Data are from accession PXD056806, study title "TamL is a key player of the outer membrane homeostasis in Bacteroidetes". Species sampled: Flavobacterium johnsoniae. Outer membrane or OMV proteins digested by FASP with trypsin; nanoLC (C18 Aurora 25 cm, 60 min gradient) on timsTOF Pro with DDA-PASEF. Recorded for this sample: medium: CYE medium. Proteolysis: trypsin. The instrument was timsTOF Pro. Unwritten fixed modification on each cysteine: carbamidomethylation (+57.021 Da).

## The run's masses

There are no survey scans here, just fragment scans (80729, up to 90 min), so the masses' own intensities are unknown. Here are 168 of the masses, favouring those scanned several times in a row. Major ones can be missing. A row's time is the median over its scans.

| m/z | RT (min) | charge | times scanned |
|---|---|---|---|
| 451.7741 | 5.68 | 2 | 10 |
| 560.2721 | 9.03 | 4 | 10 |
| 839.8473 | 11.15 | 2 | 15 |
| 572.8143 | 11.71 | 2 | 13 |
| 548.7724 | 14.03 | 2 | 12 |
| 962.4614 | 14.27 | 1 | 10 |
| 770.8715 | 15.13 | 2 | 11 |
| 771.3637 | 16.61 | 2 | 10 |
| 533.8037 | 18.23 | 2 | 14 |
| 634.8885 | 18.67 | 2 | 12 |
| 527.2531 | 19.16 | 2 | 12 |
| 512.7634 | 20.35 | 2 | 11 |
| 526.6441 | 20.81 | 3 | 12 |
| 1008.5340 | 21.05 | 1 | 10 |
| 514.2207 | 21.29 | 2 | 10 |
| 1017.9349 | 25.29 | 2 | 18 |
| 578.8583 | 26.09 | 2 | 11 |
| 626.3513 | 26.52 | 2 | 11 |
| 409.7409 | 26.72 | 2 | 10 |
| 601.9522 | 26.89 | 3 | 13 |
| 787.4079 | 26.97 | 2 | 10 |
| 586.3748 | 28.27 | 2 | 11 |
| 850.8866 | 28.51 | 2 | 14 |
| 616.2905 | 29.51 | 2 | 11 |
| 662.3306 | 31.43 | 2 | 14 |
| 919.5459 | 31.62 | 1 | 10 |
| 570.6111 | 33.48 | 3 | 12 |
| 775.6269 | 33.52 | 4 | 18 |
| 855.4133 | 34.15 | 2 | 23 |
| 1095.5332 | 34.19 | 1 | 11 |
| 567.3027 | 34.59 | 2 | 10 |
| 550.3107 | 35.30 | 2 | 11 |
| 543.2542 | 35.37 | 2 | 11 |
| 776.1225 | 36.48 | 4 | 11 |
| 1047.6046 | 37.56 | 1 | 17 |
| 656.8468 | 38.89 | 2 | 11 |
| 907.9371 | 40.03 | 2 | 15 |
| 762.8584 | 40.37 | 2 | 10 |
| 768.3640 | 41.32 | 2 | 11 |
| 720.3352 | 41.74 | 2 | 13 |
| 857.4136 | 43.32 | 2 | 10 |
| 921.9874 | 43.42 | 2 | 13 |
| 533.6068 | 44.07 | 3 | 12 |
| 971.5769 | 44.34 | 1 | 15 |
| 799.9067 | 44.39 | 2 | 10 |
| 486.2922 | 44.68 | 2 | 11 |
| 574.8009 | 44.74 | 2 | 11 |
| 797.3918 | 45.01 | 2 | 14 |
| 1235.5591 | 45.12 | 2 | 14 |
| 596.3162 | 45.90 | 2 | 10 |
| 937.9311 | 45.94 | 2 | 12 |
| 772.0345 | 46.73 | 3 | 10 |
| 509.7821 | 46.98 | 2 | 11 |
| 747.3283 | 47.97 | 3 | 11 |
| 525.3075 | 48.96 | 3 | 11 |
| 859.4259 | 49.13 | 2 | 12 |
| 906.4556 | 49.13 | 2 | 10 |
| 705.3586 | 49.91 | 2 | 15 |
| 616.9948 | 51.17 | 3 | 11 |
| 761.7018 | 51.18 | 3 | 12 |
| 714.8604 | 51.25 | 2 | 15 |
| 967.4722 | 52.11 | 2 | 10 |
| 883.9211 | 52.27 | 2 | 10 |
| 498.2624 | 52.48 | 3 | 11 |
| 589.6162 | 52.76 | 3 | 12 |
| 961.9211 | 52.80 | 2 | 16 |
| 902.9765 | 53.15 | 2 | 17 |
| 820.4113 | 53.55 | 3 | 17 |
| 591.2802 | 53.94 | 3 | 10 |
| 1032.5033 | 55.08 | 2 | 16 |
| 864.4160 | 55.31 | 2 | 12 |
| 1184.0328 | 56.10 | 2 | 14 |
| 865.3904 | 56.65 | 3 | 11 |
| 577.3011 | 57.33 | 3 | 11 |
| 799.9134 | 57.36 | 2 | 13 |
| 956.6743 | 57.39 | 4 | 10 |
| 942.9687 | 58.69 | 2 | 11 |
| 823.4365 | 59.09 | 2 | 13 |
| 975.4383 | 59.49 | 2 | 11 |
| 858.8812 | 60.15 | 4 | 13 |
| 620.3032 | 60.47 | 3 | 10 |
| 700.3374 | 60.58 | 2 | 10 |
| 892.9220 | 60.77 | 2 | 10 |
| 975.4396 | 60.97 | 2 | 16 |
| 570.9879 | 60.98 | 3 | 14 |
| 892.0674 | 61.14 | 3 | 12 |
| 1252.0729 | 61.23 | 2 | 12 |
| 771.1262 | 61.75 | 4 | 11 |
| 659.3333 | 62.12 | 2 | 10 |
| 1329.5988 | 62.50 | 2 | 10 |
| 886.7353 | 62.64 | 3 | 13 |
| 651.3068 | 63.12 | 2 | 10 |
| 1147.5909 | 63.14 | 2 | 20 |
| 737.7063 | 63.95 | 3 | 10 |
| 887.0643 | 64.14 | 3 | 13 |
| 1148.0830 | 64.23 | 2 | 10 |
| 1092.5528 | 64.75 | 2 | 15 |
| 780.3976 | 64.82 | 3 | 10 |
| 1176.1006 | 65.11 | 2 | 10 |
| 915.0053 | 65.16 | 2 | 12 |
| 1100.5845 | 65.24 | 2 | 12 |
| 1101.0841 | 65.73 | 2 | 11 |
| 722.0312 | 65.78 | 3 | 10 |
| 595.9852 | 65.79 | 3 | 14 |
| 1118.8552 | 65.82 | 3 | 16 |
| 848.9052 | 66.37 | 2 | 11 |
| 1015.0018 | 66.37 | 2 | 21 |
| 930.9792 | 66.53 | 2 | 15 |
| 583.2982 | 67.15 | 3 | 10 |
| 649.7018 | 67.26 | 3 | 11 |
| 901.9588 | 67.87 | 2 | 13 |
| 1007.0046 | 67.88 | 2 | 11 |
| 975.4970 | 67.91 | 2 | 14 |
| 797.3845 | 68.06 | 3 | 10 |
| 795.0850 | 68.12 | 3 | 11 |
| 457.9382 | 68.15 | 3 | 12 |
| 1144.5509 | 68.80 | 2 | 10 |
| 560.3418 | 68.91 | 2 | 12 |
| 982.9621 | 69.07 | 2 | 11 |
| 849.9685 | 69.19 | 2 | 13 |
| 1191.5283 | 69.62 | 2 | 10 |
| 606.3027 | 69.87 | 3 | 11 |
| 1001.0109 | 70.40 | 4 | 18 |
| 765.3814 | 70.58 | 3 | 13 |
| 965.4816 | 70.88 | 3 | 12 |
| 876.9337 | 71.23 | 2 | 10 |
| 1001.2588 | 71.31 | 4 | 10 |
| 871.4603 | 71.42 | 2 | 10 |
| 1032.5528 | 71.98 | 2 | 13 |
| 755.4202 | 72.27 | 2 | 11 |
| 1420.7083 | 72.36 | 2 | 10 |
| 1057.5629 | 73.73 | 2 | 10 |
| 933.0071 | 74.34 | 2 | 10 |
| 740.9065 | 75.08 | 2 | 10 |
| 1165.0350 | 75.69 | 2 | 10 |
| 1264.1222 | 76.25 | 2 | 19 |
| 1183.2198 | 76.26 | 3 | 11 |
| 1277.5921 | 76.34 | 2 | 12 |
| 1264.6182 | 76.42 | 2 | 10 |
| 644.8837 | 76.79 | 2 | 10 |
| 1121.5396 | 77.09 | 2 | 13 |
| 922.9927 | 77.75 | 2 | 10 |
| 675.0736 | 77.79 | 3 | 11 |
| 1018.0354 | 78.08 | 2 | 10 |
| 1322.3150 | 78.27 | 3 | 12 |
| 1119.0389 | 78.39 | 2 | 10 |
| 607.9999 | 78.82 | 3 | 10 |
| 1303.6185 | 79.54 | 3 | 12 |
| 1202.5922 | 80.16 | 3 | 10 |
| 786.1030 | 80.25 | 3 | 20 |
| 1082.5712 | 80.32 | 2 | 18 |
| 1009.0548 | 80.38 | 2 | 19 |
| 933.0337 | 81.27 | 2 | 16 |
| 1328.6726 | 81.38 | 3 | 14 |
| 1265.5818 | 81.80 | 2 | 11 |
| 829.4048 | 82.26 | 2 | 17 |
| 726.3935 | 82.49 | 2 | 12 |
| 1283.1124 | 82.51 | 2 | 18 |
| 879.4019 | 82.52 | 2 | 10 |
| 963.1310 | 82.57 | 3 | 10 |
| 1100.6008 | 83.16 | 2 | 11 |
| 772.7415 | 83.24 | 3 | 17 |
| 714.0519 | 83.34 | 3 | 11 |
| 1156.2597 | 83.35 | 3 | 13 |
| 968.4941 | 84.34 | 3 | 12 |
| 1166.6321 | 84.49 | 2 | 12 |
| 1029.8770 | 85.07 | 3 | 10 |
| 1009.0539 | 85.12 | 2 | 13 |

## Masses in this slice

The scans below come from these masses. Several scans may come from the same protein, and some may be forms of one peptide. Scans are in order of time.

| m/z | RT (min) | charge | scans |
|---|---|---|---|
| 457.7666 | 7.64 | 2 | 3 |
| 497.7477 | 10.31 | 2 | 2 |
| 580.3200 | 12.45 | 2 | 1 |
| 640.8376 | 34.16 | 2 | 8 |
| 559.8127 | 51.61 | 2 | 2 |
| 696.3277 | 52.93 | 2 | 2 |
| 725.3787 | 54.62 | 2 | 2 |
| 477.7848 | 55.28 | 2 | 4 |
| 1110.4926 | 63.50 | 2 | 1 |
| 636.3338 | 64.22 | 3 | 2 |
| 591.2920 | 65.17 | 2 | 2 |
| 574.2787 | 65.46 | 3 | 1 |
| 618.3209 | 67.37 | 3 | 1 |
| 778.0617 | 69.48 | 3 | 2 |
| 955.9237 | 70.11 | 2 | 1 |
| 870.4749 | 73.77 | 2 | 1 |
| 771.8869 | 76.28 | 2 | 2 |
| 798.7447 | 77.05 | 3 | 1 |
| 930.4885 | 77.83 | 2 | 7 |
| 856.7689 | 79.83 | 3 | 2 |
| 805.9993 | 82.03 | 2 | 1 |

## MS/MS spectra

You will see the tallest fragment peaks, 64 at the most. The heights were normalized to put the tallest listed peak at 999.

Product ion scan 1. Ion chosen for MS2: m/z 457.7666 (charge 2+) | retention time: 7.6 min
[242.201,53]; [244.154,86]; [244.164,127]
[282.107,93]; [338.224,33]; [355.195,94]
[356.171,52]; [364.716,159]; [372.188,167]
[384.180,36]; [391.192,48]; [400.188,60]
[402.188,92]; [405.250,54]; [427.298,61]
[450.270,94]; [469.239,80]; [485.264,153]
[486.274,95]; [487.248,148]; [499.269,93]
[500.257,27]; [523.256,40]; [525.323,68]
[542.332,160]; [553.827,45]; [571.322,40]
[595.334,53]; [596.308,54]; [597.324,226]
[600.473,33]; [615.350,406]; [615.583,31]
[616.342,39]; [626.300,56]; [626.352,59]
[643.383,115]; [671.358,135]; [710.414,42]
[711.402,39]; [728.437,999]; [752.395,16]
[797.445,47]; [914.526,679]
Peak annotations: 244.164 -> y2 | 487.248 -> y4 | 615.350 -> y5 | 728.437 -> y6 | 364.716 -> y6++ | 542.332 -> b5 | 355.195 -> y3-H2O | 469.239 -> y4-H2O | 597.324 -> y5-H2O | 710.414 -> y6-H2O | 711.402 -> y6-NH3 | 405.250 -> y7-H2O++ | 914.526 -> parent | 372.188 -> int(KNE)
Likeliest peptide: SVLKNEPK, probability 99%
Source protein: Ferredoxin (Fjoh_1048, A5FL38)

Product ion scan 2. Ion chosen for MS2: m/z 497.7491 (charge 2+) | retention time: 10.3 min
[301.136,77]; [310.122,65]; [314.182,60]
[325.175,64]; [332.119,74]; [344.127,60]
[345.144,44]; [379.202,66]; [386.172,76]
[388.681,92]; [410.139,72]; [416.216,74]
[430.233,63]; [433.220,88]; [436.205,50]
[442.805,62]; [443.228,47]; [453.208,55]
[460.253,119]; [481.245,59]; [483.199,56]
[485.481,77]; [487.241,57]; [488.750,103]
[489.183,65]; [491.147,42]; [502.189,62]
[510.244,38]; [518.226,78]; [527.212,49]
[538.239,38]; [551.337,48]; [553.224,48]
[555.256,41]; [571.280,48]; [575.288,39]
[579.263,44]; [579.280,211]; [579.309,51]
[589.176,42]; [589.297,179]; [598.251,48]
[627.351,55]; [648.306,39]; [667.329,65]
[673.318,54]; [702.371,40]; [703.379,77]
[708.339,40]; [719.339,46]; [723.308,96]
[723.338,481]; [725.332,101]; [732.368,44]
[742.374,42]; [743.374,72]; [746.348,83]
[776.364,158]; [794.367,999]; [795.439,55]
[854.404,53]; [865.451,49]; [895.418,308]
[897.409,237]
Peak annotations: 379.202 -> y3 | 579.280 -> y5 | 723.338 -> y7 | 794.367 -> y8 | 895.418 -> y9 | 416.216 -> b5 | 487.241 -> b6 | 648.306 -> y6-H2O | 776.364 -> y8-H2O | 388.681 -> y8-H2O++ | 488.750 -> parent-H2O++
Likeliest peptide: VTAGSAEMTK, probability 99%
Source protein: Ferredoxin (Fjoh_1048, A5FL38)

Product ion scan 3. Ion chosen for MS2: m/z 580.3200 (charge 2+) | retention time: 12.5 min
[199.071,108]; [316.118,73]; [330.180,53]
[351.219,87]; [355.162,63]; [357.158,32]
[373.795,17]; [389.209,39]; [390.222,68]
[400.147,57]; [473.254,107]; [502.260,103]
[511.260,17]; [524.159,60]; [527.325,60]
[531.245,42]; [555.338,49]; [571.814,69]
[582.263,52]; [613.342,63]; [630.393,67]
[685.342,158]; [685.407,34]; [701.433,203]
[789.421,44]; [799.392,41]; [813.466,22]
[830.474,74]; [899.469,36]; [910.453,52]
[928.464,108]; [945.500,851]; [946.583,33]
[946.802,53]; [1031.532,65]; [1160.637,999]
Peak annotations: 630.393 -> y5 | 701.433 -> y6 | 351.219 -> y6++ | 830.474 -> y7 | 945.500 -> y8 | 473.254 -> y8++ | 928.464 -> y8-NH3
Likeliest peptide: TIDEAIKQNK, probability 99%
Source protein: HTH cro/C1-type domain-containing protein (SAMN05444388_101172, A0A1M5FYR8)

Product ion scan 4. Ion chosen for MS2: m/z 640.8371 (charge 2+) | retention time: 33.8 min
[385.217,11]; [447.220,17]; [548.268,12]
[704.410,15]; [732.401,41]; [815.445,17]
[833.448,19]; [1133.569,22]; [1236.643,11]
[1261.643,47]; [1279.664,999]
Peak annotations: 447.220 -> y4 | 548.268 -> y5 | 385.217 -> b3 | 732.401 -> b6 | 833.448 -> b7 | 1133.569 -> b10 | 815.445 -> b7-H2O | 704.410 -> a6 | 1279.664 -> parent
Likeliest peptide: RVEFSITANDK picked at isotope +1, probability 90%
Source protein: OmpA/MotB domain protein (Fjoh_0258, A5FNC8)

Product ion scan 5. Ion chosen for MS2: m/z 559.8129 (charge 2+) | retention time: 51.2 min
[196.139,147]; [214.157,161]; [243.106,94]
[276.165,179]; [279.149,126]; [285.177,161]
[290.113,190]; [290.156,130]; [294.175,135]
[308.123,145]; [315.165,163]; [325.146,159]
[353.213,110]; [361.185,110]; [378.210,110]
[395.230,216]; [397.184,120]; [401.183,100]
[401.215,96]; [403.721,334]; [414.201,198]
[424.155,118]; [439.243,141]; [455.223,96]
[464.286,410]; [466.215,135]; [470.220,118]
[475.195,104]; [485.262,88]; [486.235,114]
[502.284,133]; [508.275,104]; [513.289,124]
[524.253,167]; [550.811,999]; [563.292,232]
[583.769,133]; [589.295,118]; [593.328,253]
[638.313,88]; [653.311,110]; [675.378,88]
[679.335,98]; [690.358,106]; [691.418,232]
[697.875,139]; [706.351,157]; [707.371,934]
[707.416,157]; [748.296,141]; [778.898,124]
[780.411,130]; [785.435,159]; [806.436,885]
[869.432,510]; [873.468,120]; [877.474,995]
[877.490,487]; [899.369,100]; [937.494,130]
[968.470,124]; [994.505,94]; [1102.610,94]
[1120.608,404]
Peak annotations: 294.175 -> y2 | 464.286 -> y4 | 593.328 -> y5 | 707.371 -> y6 | 806.436 -> y7 | 403.721 -> y7++ | 877.474 -> y8 | 439.243 -> y8++ | 395.230 -> b4-NH3 | 638.313 -> b6-NH3 | 214.157 -> a2 | 550.811 -> parent-H2O++
Likeliest peptide: QLAVNEVAFK, probability 99%
Source protein: Transcriptional regulator, AraC family (Fjoh_1732, A5FJ56)

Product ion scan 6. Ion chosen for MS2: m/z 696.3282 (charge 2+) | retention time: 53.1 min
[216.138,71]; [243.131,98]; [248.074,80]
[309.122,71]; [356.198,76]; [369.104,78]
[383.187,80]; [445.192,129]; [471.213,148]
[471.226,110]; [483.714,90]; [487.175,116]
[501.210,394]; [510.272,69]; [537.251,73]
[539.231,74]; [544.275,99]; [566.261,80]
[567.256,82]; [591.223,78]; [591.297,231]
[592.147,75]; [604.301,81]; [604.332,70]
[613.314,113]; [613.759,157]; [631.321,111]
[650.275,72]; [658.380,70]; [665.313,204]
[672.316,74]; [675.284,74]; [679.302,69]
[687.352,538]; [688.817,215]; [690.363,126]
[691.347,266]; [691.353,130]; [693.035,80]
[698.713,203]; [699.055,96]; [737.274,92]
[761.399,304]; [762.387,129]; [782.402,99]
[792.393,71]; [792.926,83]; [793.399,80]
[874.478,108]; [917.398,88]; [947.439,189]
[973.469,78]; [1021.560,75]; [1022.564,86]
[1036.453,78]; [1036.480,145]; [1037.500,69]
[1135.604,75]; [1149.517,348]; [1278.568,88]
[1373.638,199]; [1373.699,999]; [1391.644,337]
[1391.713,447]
Peak annotations: 544.275 -> y4 | 691.347 -> y5 | 792.393 -> y6 | 1149.517 -> y9 | 1278.568 -> y10 | 243.131 -> b2 | 471.226 -> b4 | 566.261 -> y9-H2O++ | 917.398 -> b8-H2O | 1391.644 -> parent
Likeliest peptide: IENNETFSYFK, probability 90%
Source protein: Putative aminopeptidase FrvX (SAMN05444388_1213, A0A1M5VX48)
Apparently also in the isolation window: QGANFLAVCGQVK [z=2] - 631.321 -> b6 | 690.363 -> y6 | 761.399 -> y7 | 874.478 -> y8

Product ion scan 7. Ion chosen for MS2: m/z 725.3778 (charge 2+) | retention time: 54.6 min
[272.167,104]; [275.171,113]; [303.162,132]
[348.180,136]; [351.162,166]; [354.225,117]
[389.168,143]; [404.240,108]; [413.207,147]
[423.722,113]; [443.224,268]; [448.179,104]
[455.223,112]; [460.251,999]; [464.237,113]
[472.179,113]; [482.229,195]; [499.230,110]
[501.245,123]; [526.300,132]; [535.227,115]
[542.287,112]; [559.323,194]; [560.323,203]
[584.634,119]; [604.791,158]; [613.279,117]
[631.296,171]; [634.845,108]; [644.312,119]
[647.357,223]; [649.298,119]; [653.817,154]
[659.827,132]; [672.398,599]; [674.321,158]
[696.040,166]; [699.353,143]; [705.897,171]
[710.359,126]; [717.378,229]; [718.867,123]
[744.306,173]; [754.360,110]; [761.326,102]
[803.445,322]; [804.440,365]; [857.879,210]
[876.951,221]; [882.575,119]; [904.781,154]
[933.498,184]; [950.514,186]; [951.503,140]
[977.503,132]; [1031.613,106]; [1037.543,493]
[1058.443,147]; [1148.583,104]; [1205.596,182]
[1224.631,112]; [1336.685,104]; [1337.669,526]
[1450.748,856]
Peak annotations: 275.171 -> y2 | 460.251 -> y4 | 559.323 -> y5 | 672.398 -> y6 | 803.445 -> y7 | 950.514 -> y8 | 1037.543 -> y9 | 443.224 -> y4-NH3 | 542.287 -> y5-NH3 | 1148.583 -> y10-NH3 | 1205.596 -> y11-NH3 | 659.827 -> y12-H2O++ | 482.229 -> b5-H2O | 761.326 -> b7-NH3
Likeliest peptide: INGQSFMIVGQQK, probability 99%
Source protein: Acetyl-coenzyme A carboxylase carboxyl transferase subunit alpha (accA, A5FNY7)

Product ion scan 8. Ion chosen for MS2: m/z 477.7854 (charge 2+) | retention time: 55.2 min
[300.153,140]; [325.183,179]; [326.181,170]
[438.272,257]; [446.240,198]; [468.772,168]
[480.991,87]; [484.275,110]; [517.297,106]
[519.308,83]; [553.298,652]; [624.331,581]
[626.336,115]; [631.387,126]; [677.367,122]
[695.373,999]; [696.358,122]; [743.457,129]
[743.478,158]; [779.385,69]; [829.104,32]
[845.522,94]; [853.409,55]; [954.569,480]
Peak annotations: no assignments
Likeliest peptide: none found

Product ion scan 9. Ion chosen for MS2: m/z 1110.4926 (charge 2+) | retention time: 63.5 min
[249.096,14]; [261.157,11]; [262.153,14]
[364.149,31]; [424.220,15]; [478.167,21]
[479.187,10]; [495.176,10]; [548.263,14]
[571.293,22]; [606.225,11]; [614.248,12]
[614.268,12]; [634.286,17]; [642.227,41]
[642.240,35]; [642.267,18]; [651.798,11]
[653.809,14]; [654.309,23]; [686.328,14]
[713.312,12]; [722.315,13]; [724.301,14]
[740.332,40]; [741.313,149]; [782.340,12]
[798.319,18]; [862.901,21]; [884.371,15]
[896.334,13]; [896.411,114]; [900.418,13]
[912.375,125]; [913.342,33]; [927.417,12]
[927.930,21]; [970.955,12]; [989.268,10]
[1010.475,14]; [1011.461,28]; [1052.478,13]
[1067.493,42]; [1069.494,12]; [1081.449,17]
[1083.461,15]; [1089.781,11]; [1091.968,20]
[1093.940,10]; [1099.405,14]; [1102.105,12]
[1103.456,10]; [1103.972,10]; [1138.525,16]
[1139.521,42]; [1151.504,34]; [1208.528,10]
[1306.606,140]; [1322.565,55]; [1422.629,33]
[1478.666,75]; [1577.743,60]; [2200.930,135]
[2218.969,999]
Peak annotations: no assignments
Likeliest peptide: none found
Some peaks fit a peptide that may have been co-isolated: DYSQFVGDPAAGNPNNFYGGK [z=2] - 261.157 -> y3 | 424.220 -> y4 | 912.375 -> b8 | 1010.475 -> y9 | 1067.493 -> y10 | 1138.525 -> y11 | 1151.504 -> b11 | 1208.528 -> b12 | 1322.565 -> b13 | 1478.666 -> y15 | 1577.743 -> y16

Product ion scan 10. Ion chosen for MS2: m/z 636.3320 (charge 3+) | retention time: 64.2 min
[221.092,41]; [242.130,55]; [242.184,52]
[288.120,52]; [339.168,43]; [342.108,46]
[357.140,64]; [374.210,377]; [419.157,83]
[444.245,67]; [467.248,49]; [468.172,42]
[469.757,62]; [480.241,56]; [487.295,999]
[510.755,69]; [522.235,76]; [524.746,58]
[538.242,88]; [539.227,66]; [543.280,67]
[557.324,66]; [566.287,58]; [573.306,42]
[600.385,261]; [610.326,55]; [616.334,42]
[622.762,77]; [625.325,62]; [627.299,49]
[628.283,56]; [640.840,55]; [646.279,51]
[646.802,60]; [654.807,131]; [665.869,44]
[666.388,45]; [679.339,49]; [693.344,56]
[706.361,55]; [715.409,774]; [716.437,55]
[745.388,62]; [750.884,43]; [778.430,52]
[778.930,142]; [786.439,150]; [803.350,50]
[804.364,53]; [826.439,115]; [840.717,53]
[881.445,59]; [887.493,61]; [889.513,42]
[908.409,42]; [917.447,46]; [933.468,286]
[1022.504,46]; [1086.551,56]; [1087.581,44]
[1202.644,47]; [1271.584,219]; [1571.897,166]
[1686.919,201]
Peak annotations: 374.210 -> y3 | 487.295 -> y4 | 600.385 -> y5 | 715.409 -> y6 | 786.439 -> y7 | 887.493 -> y8 | 444.245 -> y8++ | 1202.644 -> y11 | 665.869 -> y12++ | 1686.919 -> y15 | 221.092 -> b2 | 933.468 -> b8 | 510.755 -> b9++ | 778.430 -> y14-NH3++ | 803.350 -> b7-NH3 | 242.184 -> int(LK) | 288.120 -> int(TAD)
Likeliest peptide: GYNELKDLSTADLIAQR, probability 99%
Source protein: Acetyl-coenzyme A carboxylase carboxyl transferase subunit alpha (accA, A5FNY7)

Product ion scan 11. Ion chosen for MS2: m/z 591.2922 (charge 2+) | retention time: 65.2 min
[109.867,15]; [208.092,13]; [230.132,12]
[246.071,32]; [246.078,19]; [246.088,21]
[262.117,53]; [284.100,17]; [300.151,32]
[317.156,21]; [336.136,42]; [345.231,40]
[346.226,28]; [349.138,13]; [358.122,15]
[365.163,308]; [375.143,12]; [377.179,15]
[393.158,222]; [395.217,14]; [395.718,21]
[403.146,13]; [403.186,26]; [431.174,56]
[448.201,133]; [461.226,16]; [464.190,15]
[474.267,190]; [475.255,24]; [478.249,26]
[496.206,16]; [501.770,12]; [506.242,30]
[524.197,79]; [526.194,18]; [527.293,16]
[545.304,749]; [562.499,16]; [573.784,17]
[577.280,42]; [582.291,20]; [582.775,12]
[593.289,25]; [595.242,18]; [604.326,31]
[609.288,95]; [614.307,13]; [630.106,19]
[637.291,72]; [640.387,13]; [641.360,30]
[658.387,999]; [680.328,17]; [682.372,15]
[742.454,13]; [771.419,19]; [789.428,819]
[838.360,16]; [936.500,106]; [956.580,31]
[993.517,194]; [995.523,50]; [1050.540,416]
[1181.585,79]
Peak annotations: 474.267 -> y4 | 545.304 -> y5 | 658.387 -> y6 | 789.428 -> y7 | 395.217 -> y7++ | 936.500 -> y8 | 993.517 -> y9 | 1050.540 -> y10 | 246.088 -> b3 | 393.158 -> b4 | 524.197 -> b5 | 527.293 -> y5-H2O | 641.360 -> y6-NH3 | 771.419 -> y7-H2O | 365.163 -> a4 | 496.206 -> a5 | 582.291 -> parent-H2O++ | 582.775 -> parent-NH3++ | 1181.585 -> parent | 262.117 -> int(GGF) | 336.136 -> int(GFM)
Likeliest peptide: MGGFMIAEVAR, probability 99%
Source protein: Putative aminopeptidase FrvX (SAMN05444388_1213, A0A1M5VX48)

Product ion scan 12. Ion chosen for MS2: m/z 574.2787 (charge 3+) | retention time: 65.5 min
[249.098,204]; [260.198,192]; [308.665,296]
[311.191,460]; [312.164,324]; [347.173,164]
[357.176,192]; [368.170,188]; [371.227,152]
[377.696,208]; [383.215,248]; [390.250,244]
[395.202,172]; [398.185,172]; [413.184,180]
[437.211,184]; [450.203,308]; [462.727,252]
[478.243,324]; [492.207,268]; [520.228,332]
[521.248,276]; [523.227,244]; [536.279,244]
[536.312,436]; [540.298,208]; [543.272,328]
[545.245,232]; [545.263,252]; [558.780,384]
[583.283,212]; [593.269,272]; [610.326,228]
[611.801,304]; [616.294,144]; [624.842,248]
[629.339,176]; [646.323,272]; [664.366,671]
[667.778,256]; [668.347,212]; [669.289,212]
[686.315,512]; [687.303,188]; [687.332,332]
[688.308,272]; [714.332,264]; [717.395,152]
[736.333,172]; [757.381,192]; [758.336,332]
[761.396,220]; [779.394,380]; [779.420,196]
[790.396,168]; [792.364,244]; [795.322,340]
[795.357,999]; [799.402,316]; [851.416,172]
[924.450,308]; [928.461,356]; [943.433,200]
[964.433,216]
Peak annotations: 260.198 -> y2 | 536.312 -> y4 | 664.366 -> y5 | 779.394 -> y6 | 521.248 -> y8++ | 795.357 -> b8 | 398.185 -> b8++ | 593.269 -> b11++ | 371.227 -> y3-H2O | 761.396 -> y6-H2O | 520.228 -> b10-H2O++ | 395.202 -> int(SGLH) | 437.211 -> int(GLHE)
Likeliest peptide: GSGLHEVDFDQFEIK, probability 90%
Source protein: Transcriptional regulator, AraC family (Fjoh_1732, A5FJ56)

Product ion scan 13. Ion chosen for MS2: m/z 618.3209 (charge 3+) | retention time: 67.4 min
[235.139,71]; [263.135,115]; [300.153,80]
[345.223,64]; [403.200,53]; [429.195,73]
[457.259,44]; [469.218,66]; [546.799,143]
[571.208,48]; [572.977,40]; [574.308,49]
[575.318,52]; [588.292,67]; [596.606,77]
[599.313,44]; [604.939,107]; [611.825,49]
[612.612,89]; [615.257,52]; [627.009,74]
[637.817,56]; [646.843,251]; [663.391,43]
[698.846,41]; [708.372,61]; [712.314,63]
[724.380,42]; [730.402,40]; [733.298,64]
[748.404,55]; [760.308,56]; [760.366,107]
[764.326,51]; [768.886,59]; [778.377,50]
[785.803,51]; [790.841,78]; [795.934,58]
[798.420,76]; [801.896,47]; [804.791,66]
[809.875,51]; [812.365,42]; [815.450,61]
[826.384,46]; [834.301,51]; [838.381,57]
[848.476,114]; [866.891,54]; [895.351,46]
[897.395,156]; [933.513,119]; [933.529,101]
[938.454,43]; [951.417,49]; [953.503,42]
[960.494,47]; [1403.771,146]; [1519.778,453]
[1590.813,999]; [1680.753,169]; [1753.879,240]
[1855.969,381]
Peak annotations: 848.476 -> y7 | 1519.778 -> y13 | 1590.813 -> y14 | 1753.879 -> y15 | 263.135 -> b2 | 588.292 -> b11++ | 637.817 -> y11-NH3++ | 300.153 -> int(ADI) | 429.195 -> int(DIAE)
Likeliest peptide: VYADIAEDKGLFDLQR, probability 90%
Source protein: DUF4407 domain-containing protein (Fjoh_1369, A5FK71)

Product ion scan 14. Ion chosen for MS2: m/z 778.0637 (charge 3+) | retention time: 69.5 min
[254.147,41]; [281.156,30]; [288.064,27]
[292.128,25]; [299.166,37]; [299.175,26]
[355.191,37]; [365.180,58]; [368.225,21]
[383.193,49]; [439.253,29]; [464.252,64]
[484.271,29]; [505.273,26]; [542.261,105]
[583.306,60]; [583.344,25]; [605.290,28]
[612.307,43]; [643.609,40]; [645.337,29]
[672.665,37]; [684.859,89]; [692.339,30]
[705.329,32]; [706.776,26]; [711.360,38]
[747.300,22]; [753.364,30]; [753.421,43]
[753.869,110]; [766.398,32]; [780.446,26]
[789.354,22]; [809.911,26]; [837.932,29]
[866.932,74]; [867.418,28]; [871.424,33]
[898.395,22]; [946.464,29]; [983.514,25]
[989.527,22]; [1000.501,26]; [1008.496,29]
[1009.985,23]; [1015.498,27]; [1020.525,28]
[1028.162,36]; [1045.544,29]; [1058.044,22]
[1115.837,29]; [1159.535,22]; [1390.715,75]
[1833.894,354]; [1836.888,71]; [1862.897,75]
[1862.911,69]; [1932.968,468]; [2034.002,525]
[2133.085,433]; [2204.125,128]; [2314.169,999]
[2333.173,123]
Peak annotations: 542.261 -> y4 | 705.329 -> y5 | 946.464 -> y7 | 1045.544 -> y8 | 866.932 -> y14++ | 1833.894 -> y15 | 1932.968 -> y16 | 2034.002 -> y17 | 2133.085 -> y18 | 2204.125 -> y19 | 299.175 -> b3 | 1159.535 -> b11 | 1008.496 -> y17-H2O++ | 1058.044 -> y18-H2O++ | 281.156 -> b3-H2O | 383.193 -> b4-NH3 | 583.306 -> b6-NH3 | 684.859 -> b13-H2O++ | 292.128 -> int(QY)
Likeliest peptide: QAVTVTDLDTDKVIQYTYMK, probability 99%
Source protein: Lipoprotein (SAMN05444388_10473, A0A1M5M7H3)

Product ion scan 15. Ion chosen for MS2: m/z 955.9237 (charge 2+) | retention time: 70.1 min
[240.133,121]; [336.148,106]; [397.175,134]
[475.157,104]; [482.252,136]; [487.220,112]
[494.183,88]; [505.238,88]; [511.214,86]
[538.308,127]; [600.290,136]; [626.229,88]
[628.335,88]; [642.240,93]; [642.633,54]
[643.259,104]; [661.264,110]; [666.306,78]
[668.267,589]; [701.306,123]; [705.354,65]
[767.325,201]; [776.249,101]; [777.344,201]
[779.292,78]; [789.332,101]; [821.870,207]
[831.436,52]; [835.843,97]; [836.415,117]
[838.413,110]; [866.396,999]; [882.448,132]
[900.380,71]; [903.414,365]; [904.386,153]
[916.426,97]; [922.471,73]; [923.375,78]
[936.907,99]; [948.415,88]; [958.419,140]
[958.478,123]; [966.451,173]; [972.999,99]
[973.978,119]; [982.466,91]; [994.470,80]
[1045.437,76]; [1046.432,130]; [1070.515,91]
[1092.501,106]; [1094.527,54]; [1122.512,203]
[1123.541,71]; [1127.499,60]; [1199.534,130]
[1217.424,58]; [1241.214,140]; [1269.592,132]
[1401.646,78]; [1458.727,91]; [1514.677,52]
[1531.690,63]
Peak annotations: 397.175 -> y3 | 511.214 -> y4 | 789.332 -> y6 | 1045.437 -> y8 | 668.267 -> b6 | 767.325 -> b7 | 866.396 -> b8 | 994.470 -> b9 | 1122.512 -> b10 | 1269.592 -> b11 | 1514.677 -> b13 | 821.870 -> b14++ | 903.414 -> b15++ | 494.183 -> y4-NH3 | 1127.499 -> y9-NH3 | 838.413 -> a8 | 1094.527 -> a10
Likeliest peptide: HENTDAVVQQFMNQYS, probability 99%
Source protein: HTH cro/C1-type domain-containing protein (SAMN05444388_101172, A0A1M5FYR8)

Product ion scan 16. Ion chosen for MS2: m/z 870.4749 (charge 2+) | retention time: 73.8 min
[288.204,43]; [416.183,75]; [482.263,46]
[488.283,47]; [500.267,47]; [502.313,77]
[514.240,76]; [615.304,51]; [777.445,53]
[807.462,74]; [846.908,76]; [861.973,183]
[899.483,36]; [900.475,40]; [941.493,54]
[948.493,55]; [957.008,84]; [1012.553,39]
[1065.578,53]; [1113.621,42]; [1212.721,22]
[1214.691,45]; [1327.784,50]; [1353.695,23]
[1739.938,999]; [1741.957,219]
Peak annotations: 288.204 -> y2 | 899.483 -> y7 | 1012.553 -> y8 | 1113.621 -> y9 | 777.445 -> y13++ | 1353.695 -> b12 | 861.973 -> parent-NH3++ | 1739.938 -> parent
Likeliest peptide: EGIDIVTINHFNVLR, probability 90%
Source protein: Patatin-like phospholipase (SAMN05444388_11056, A0A1M5SML5)

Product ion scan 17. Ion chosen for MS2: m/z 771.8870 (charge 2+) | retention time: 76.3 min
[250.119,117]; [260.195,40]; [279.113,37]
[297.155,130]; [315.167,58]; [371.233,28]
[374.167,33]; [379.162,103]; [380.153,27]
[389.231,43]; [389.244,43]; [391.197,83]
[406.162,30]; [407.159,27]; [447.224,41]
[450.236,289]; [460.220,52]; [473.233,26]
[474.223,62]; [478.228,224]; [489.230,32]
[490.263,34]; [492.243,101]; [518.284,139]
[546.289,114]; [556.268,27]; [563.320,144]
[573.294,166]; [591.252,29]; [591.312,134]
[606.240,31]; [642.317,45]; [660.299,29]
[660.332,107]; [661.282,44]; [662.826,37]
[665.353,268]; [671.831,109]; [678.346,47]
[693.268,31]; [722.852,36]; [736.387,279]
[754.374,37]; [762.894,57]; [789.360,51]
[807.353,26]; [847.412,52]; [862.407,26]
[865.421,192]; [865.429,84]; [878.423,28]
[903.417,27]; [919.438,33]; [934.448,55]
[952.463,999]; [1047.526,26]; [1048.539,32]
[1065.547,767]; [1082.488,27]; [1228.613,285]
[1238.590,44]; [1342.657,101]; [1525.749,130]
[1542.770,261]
Peak annotations: 260.195 -> y2 | 389.244 -> y3 | 518.284 -> y4 | 665.353 -> y5 | 736.387 -> y6 | 865.429 -> y7 | 952.463 -> y8 | 1065.547 -> y9 | 1228.613 -> y10 | 1342.657 -> y11 | 671.831 -> y11++ | 315.167 -> b3 | 478.228 -> b4 | 591.312 -> b5 | 678.346 -> b6 | 878.423 -> b8 | 371.233 -> y3-H2O | 847.412 -> y7-H2O | 934.448 -> y8-H2O | 1047.526 -> y9-H2O | 662.826 -> y11-H2O++ | 297.155 -> b3-H2O | 460.220 -> b4-H2O | 660.332 -> b6-H2O | 450.236 -> a4 | 563.320 -> a5 | 762.894 -> parent-H2O++ | 1542.770 -> parent | 379.162 -> int(TNY) | 391.197 -> int(NYL) | 406.162 -> int(FEE) | 492.243 -> int(TNYL) | 1048.539 -> y9-H2O M+1
Likeliest peptide: VTNYLSEAFEELK, probability 99%
Source protein: Protein translocase subunit SecE (secE, A0A1B2TWB3)

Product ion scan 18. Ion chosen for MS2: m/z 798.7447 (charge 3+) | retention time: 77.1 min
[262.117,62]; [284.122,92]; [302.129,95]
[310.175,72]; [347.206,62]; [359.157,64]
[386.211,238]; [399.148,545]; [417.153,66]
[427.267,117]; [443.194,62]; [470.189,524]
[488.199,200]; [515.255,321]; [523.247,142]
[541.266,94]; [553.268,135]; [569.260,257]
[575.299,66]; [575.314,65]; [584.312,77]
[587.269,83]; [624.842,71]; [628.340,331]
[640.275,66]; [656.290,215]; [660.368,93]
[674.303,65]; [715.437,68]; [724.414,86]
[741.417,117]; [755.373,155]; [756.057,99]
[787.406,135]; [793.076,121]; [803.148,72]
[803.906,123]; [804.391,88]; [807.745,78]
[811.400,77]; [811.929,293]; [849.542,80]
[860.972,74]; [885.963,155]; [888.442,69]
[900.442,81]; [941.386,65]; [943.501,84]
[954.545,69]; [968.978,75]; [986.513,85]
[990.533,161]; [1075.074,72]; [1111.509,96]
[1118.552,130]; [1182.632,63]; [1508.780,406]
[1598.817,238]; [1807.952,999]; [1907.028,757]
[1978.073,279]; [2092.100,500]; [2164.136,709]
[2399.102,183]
Peak annotations: 310.175 -> y2 | 553.268 -> y4 | 1508.780 -> y12 | 860.972 -> y14++ | 1807.952 -> y15 | 1907.028 -> y16 | 1978.073 -> y17 | 2164.136 -> y19 | 488.199 -> b5 | 587.269 -> b6 | 674.303 -> b7 | 284.122 -> b3-H2O | 399.148 -> b4-H2O | 470.189 -> b5-H2O | 569.260 -> b6-H2O | 656.290 -> b7-H2O | 793.076 -> parent-NH3+++ | 262.117 -> int(FN) | 359.157 -> int(TADA)
Likeliest peptide: ETADAVSVLFNVPEQLKQDYK, probability 90%
Source protein: Ferredoxin (Fjoh_1048, A5FL38)

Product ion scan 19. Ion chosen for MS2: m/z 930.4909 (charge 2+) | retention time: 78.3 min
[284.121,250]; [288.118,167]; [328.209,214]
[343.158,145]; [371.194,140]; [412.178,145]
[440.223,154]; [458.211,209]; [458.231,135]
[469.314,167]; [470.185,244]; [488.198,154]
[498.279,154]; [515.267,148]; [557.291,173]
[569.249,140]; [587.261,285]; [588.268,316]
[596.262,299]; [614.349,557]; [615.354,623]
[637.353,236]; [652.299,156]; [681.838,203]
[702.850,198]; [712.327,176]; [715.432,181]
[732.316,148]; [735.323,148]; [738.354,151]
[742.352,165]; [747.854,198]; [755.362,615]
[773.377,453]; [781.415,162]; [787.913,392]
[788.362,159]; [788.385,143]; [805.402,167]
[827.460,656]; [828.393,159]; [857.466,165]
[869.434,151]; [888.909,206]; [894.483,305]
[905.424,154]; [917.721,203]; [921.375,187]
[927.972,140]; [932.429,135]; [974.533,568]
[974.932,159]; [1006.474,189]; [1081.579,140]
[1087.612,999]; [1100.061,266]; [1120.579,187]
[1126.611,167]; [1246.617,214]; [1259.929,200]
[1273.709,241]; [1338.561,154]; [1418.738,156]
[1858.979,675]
Compared with scan 18, this peptide measures about 534.25 Da lighter. Shared peaks include scan 18's b5 and b6. Shifted by that mass: scan 18's y12 to 974.533 (y8 here), y15 to 1273.709 (y11 here).
Peak annotations: 614.349 -> y5 | 827.460 -> y7 | 974.533 -> y8 | 1087.612 -> y9 | 1273.709 -> y11 | 637.353 -> y11++ | 488.198 -> b5 | 587.261 -> b6 | 773.377 -> b8 | 1246.617 -> b12 | 857.466 -> y16-NH3++ | 284.121 -> b3-H2O | 470.185 -> b5-H2O | 569.249 -> b6-H2O | 755.362 -> b8-H2O | 288.118 -> int(TAD) | 371.194 -> int(EQL)
Likeliest peptide: ETADAVSVLFNVPEQLK, probability 90%
Source protein: Ferredoxin (Fjoh_1048, A5FL38)

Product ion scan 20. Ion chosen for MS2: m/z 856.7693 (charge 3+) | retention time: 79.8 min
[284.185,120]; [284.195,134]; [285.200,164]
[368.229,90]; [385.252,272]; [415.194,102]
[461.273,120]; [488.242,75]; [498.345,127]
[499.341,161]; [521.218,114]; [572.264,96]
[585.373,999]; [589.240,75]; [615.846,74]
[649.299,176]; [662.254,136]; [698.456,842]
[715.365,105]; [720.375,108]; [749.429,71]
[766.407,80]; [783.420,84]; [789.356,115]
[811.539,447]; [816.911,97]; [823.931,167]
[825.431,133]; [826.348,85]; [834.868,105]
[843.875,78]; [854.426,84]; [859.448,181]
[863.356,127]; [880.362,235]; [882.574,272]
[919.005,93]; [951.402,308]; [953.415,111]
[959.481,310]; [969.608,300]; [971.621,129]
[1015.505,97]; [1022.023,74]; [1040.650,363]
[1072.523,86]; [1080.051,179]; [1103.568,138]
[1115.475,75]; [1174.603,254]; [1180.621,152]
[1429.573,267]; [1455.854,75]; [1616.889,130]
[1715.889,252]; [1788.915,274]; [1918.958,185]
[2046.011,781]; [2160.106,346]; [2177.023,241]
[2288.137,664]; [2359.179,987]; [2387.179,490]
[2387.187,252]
Peak annotations: 385.252 -> y3 | 498.345 -> y4 | 585.373 -> y5 | 698.456 -> y6 | 811.539 -> y7 | 882.574 -> y8 | 969.608 -> y9 | 1040.650 -> y10 | 662.254 -> b7 | 880.362 -> b9 | 951.402 -> b10 | 1429.573 -> b15 | 368.229 -> y3-NH3 | 284.185 -> y5-H2O++
Likeliest peptide: ATGTDTDAFAYSNGGVASALISLPLR, probability 90%
Source protein: Putative aminopeptidase FrvX (SAMN05444388_1213, A0A1M5VX48)

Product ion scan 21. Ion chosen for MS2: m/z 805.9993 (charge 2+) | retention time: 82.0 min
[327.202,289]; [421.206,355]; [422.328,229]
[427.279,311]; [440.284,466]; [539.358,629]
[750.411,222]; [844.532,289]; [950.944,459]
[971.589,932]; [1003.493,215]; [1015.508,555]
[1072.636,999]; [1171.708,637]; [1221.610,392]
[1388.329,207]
Peak annotations: 971.589 -> y9 | 1072.636 -> y10 | 1171.708 -> y11 | 327.202 -> b3 | 440.284 -> b4 | 539.358 -> b5
Likeliest peptide: NIVIVTPSTLLATLR, probability 90%
Source protein: DNA recombination protein RmuC (Fjoh_0068, A5FNW9)

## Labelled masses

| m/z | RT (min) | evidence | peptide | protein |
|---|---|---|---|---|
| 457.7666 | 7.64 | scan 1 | SVLKNEPK | Ferredoxin (A5FL38) |
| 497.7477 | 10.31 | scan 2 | VTAGSAEMTK | Ferredoxin (A5FL38) |
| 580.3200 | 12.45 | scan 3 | TIDEAIKQNK | HTH cro/C1-type domain-containing protein (A0A1M5FYR8) |
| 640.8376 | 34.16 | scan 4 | RVEFSITANDK picked at isotope +1 | OmpA/MotB domain protein (A5FNC8) |
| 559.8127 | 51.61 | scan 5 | QLAVNEVAFK | Transcriptional regulator, AraC family (A5FJ56) |
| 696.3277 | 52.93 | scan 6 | IENNETFSYFK | Putative aminopeptidase FrvX (A0A1M5VX48) |
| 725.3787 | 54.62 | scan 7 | INGQSFMIVGQQK | accA |
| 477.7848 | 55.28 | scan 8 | unassigned | - |
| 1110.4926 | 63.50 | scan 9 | unassigned | - |
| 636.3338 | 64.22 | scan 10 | GYNELKDLSTADLIAQR | accA |
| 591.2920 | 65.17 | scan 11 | MGGFMIAEVAR | Putative aminopeptidase FrvX (A0A1M5VX48) |
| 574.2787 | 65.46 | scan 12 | GSGLHEVDFDQFEIK | Transcriptional regulator, AraC family (A5FJ56) |
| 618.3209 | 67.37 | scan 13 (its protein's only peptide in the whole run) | VYADIAEDKGLFDLQR | DUF4407 domain-containing protein (A5FK71) (rests on one peptide) |
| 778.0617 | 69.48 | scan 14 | QAVTVTDLDTDKVIQYTYMK | Lipoprotein (A0A1M5M7H3) |
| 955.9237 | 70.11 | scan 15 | HENTDAVVQQFMNQYS | HTH cro/C1-type domain-containing protein (A0A1M5FYR8) |
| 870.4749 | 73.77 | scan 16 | EGIDIVTINHFNVLR | Patatin-like phospholipase (A0A1M5SML5) |
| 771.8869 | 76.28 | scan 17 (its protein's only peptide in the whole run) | VTNYLSEAFEELK | secE (rests on one peptide) |
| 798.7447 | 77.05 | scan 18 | ETADAVSVLFNVPEQLKQDYK | Ferredoxin (A5FL38) |
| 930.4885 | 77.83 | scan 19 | ETADAVSVLFNVPEQLK | Ferredoxin (A5FL38) |
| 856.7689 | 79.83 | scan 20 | ATGTDTDAFAYSNGGVASALISLPLR | Putative aminopeptidase FrvX (A0A1M5VX48) |
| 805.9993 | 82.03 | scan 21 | NIVIVTPSTLLATLR | DNA recombination protein RmuC (A5FNW9) |

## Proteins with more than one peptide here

- Scans 1, 2, 18 and 19: 4 peptides of Ferredoxin (Fjoh_1048, A5FL38). These scans cover residues 15-35, 133-140 and 308-317 of its 350 residues.
- Scans 3 and 15: 2 peptides of HTH cro/C1-type domain-containing protein (SAMN05444388_101172, A0A1M5FYR8). These scans cover residues 377-386 and 478-493 of its 493 residues.
- Scans 5 and 12: 2 peptides of Transcriptional regulator, AraC family (Fjoh_1732, A5FJ56). These scans cover residues 53-67 and 249-258 of its 286 residues.
- Scans 6, 11 and 20: 3 peptides of Putative aminopeptidase FrvX (SAMN05444388_1213, A0A1M5VX48). These scans cover residues 186-196, 299-324 and 352-362 of its 362 residues.
- Scans 7 and 10: 2 peptides of Acetyl-coenzyme A carboxylase carboxyl transferase subunit alpha (accA, A5FNY7). These scans cover residues 104-116 and 289-305 of its 317 residues.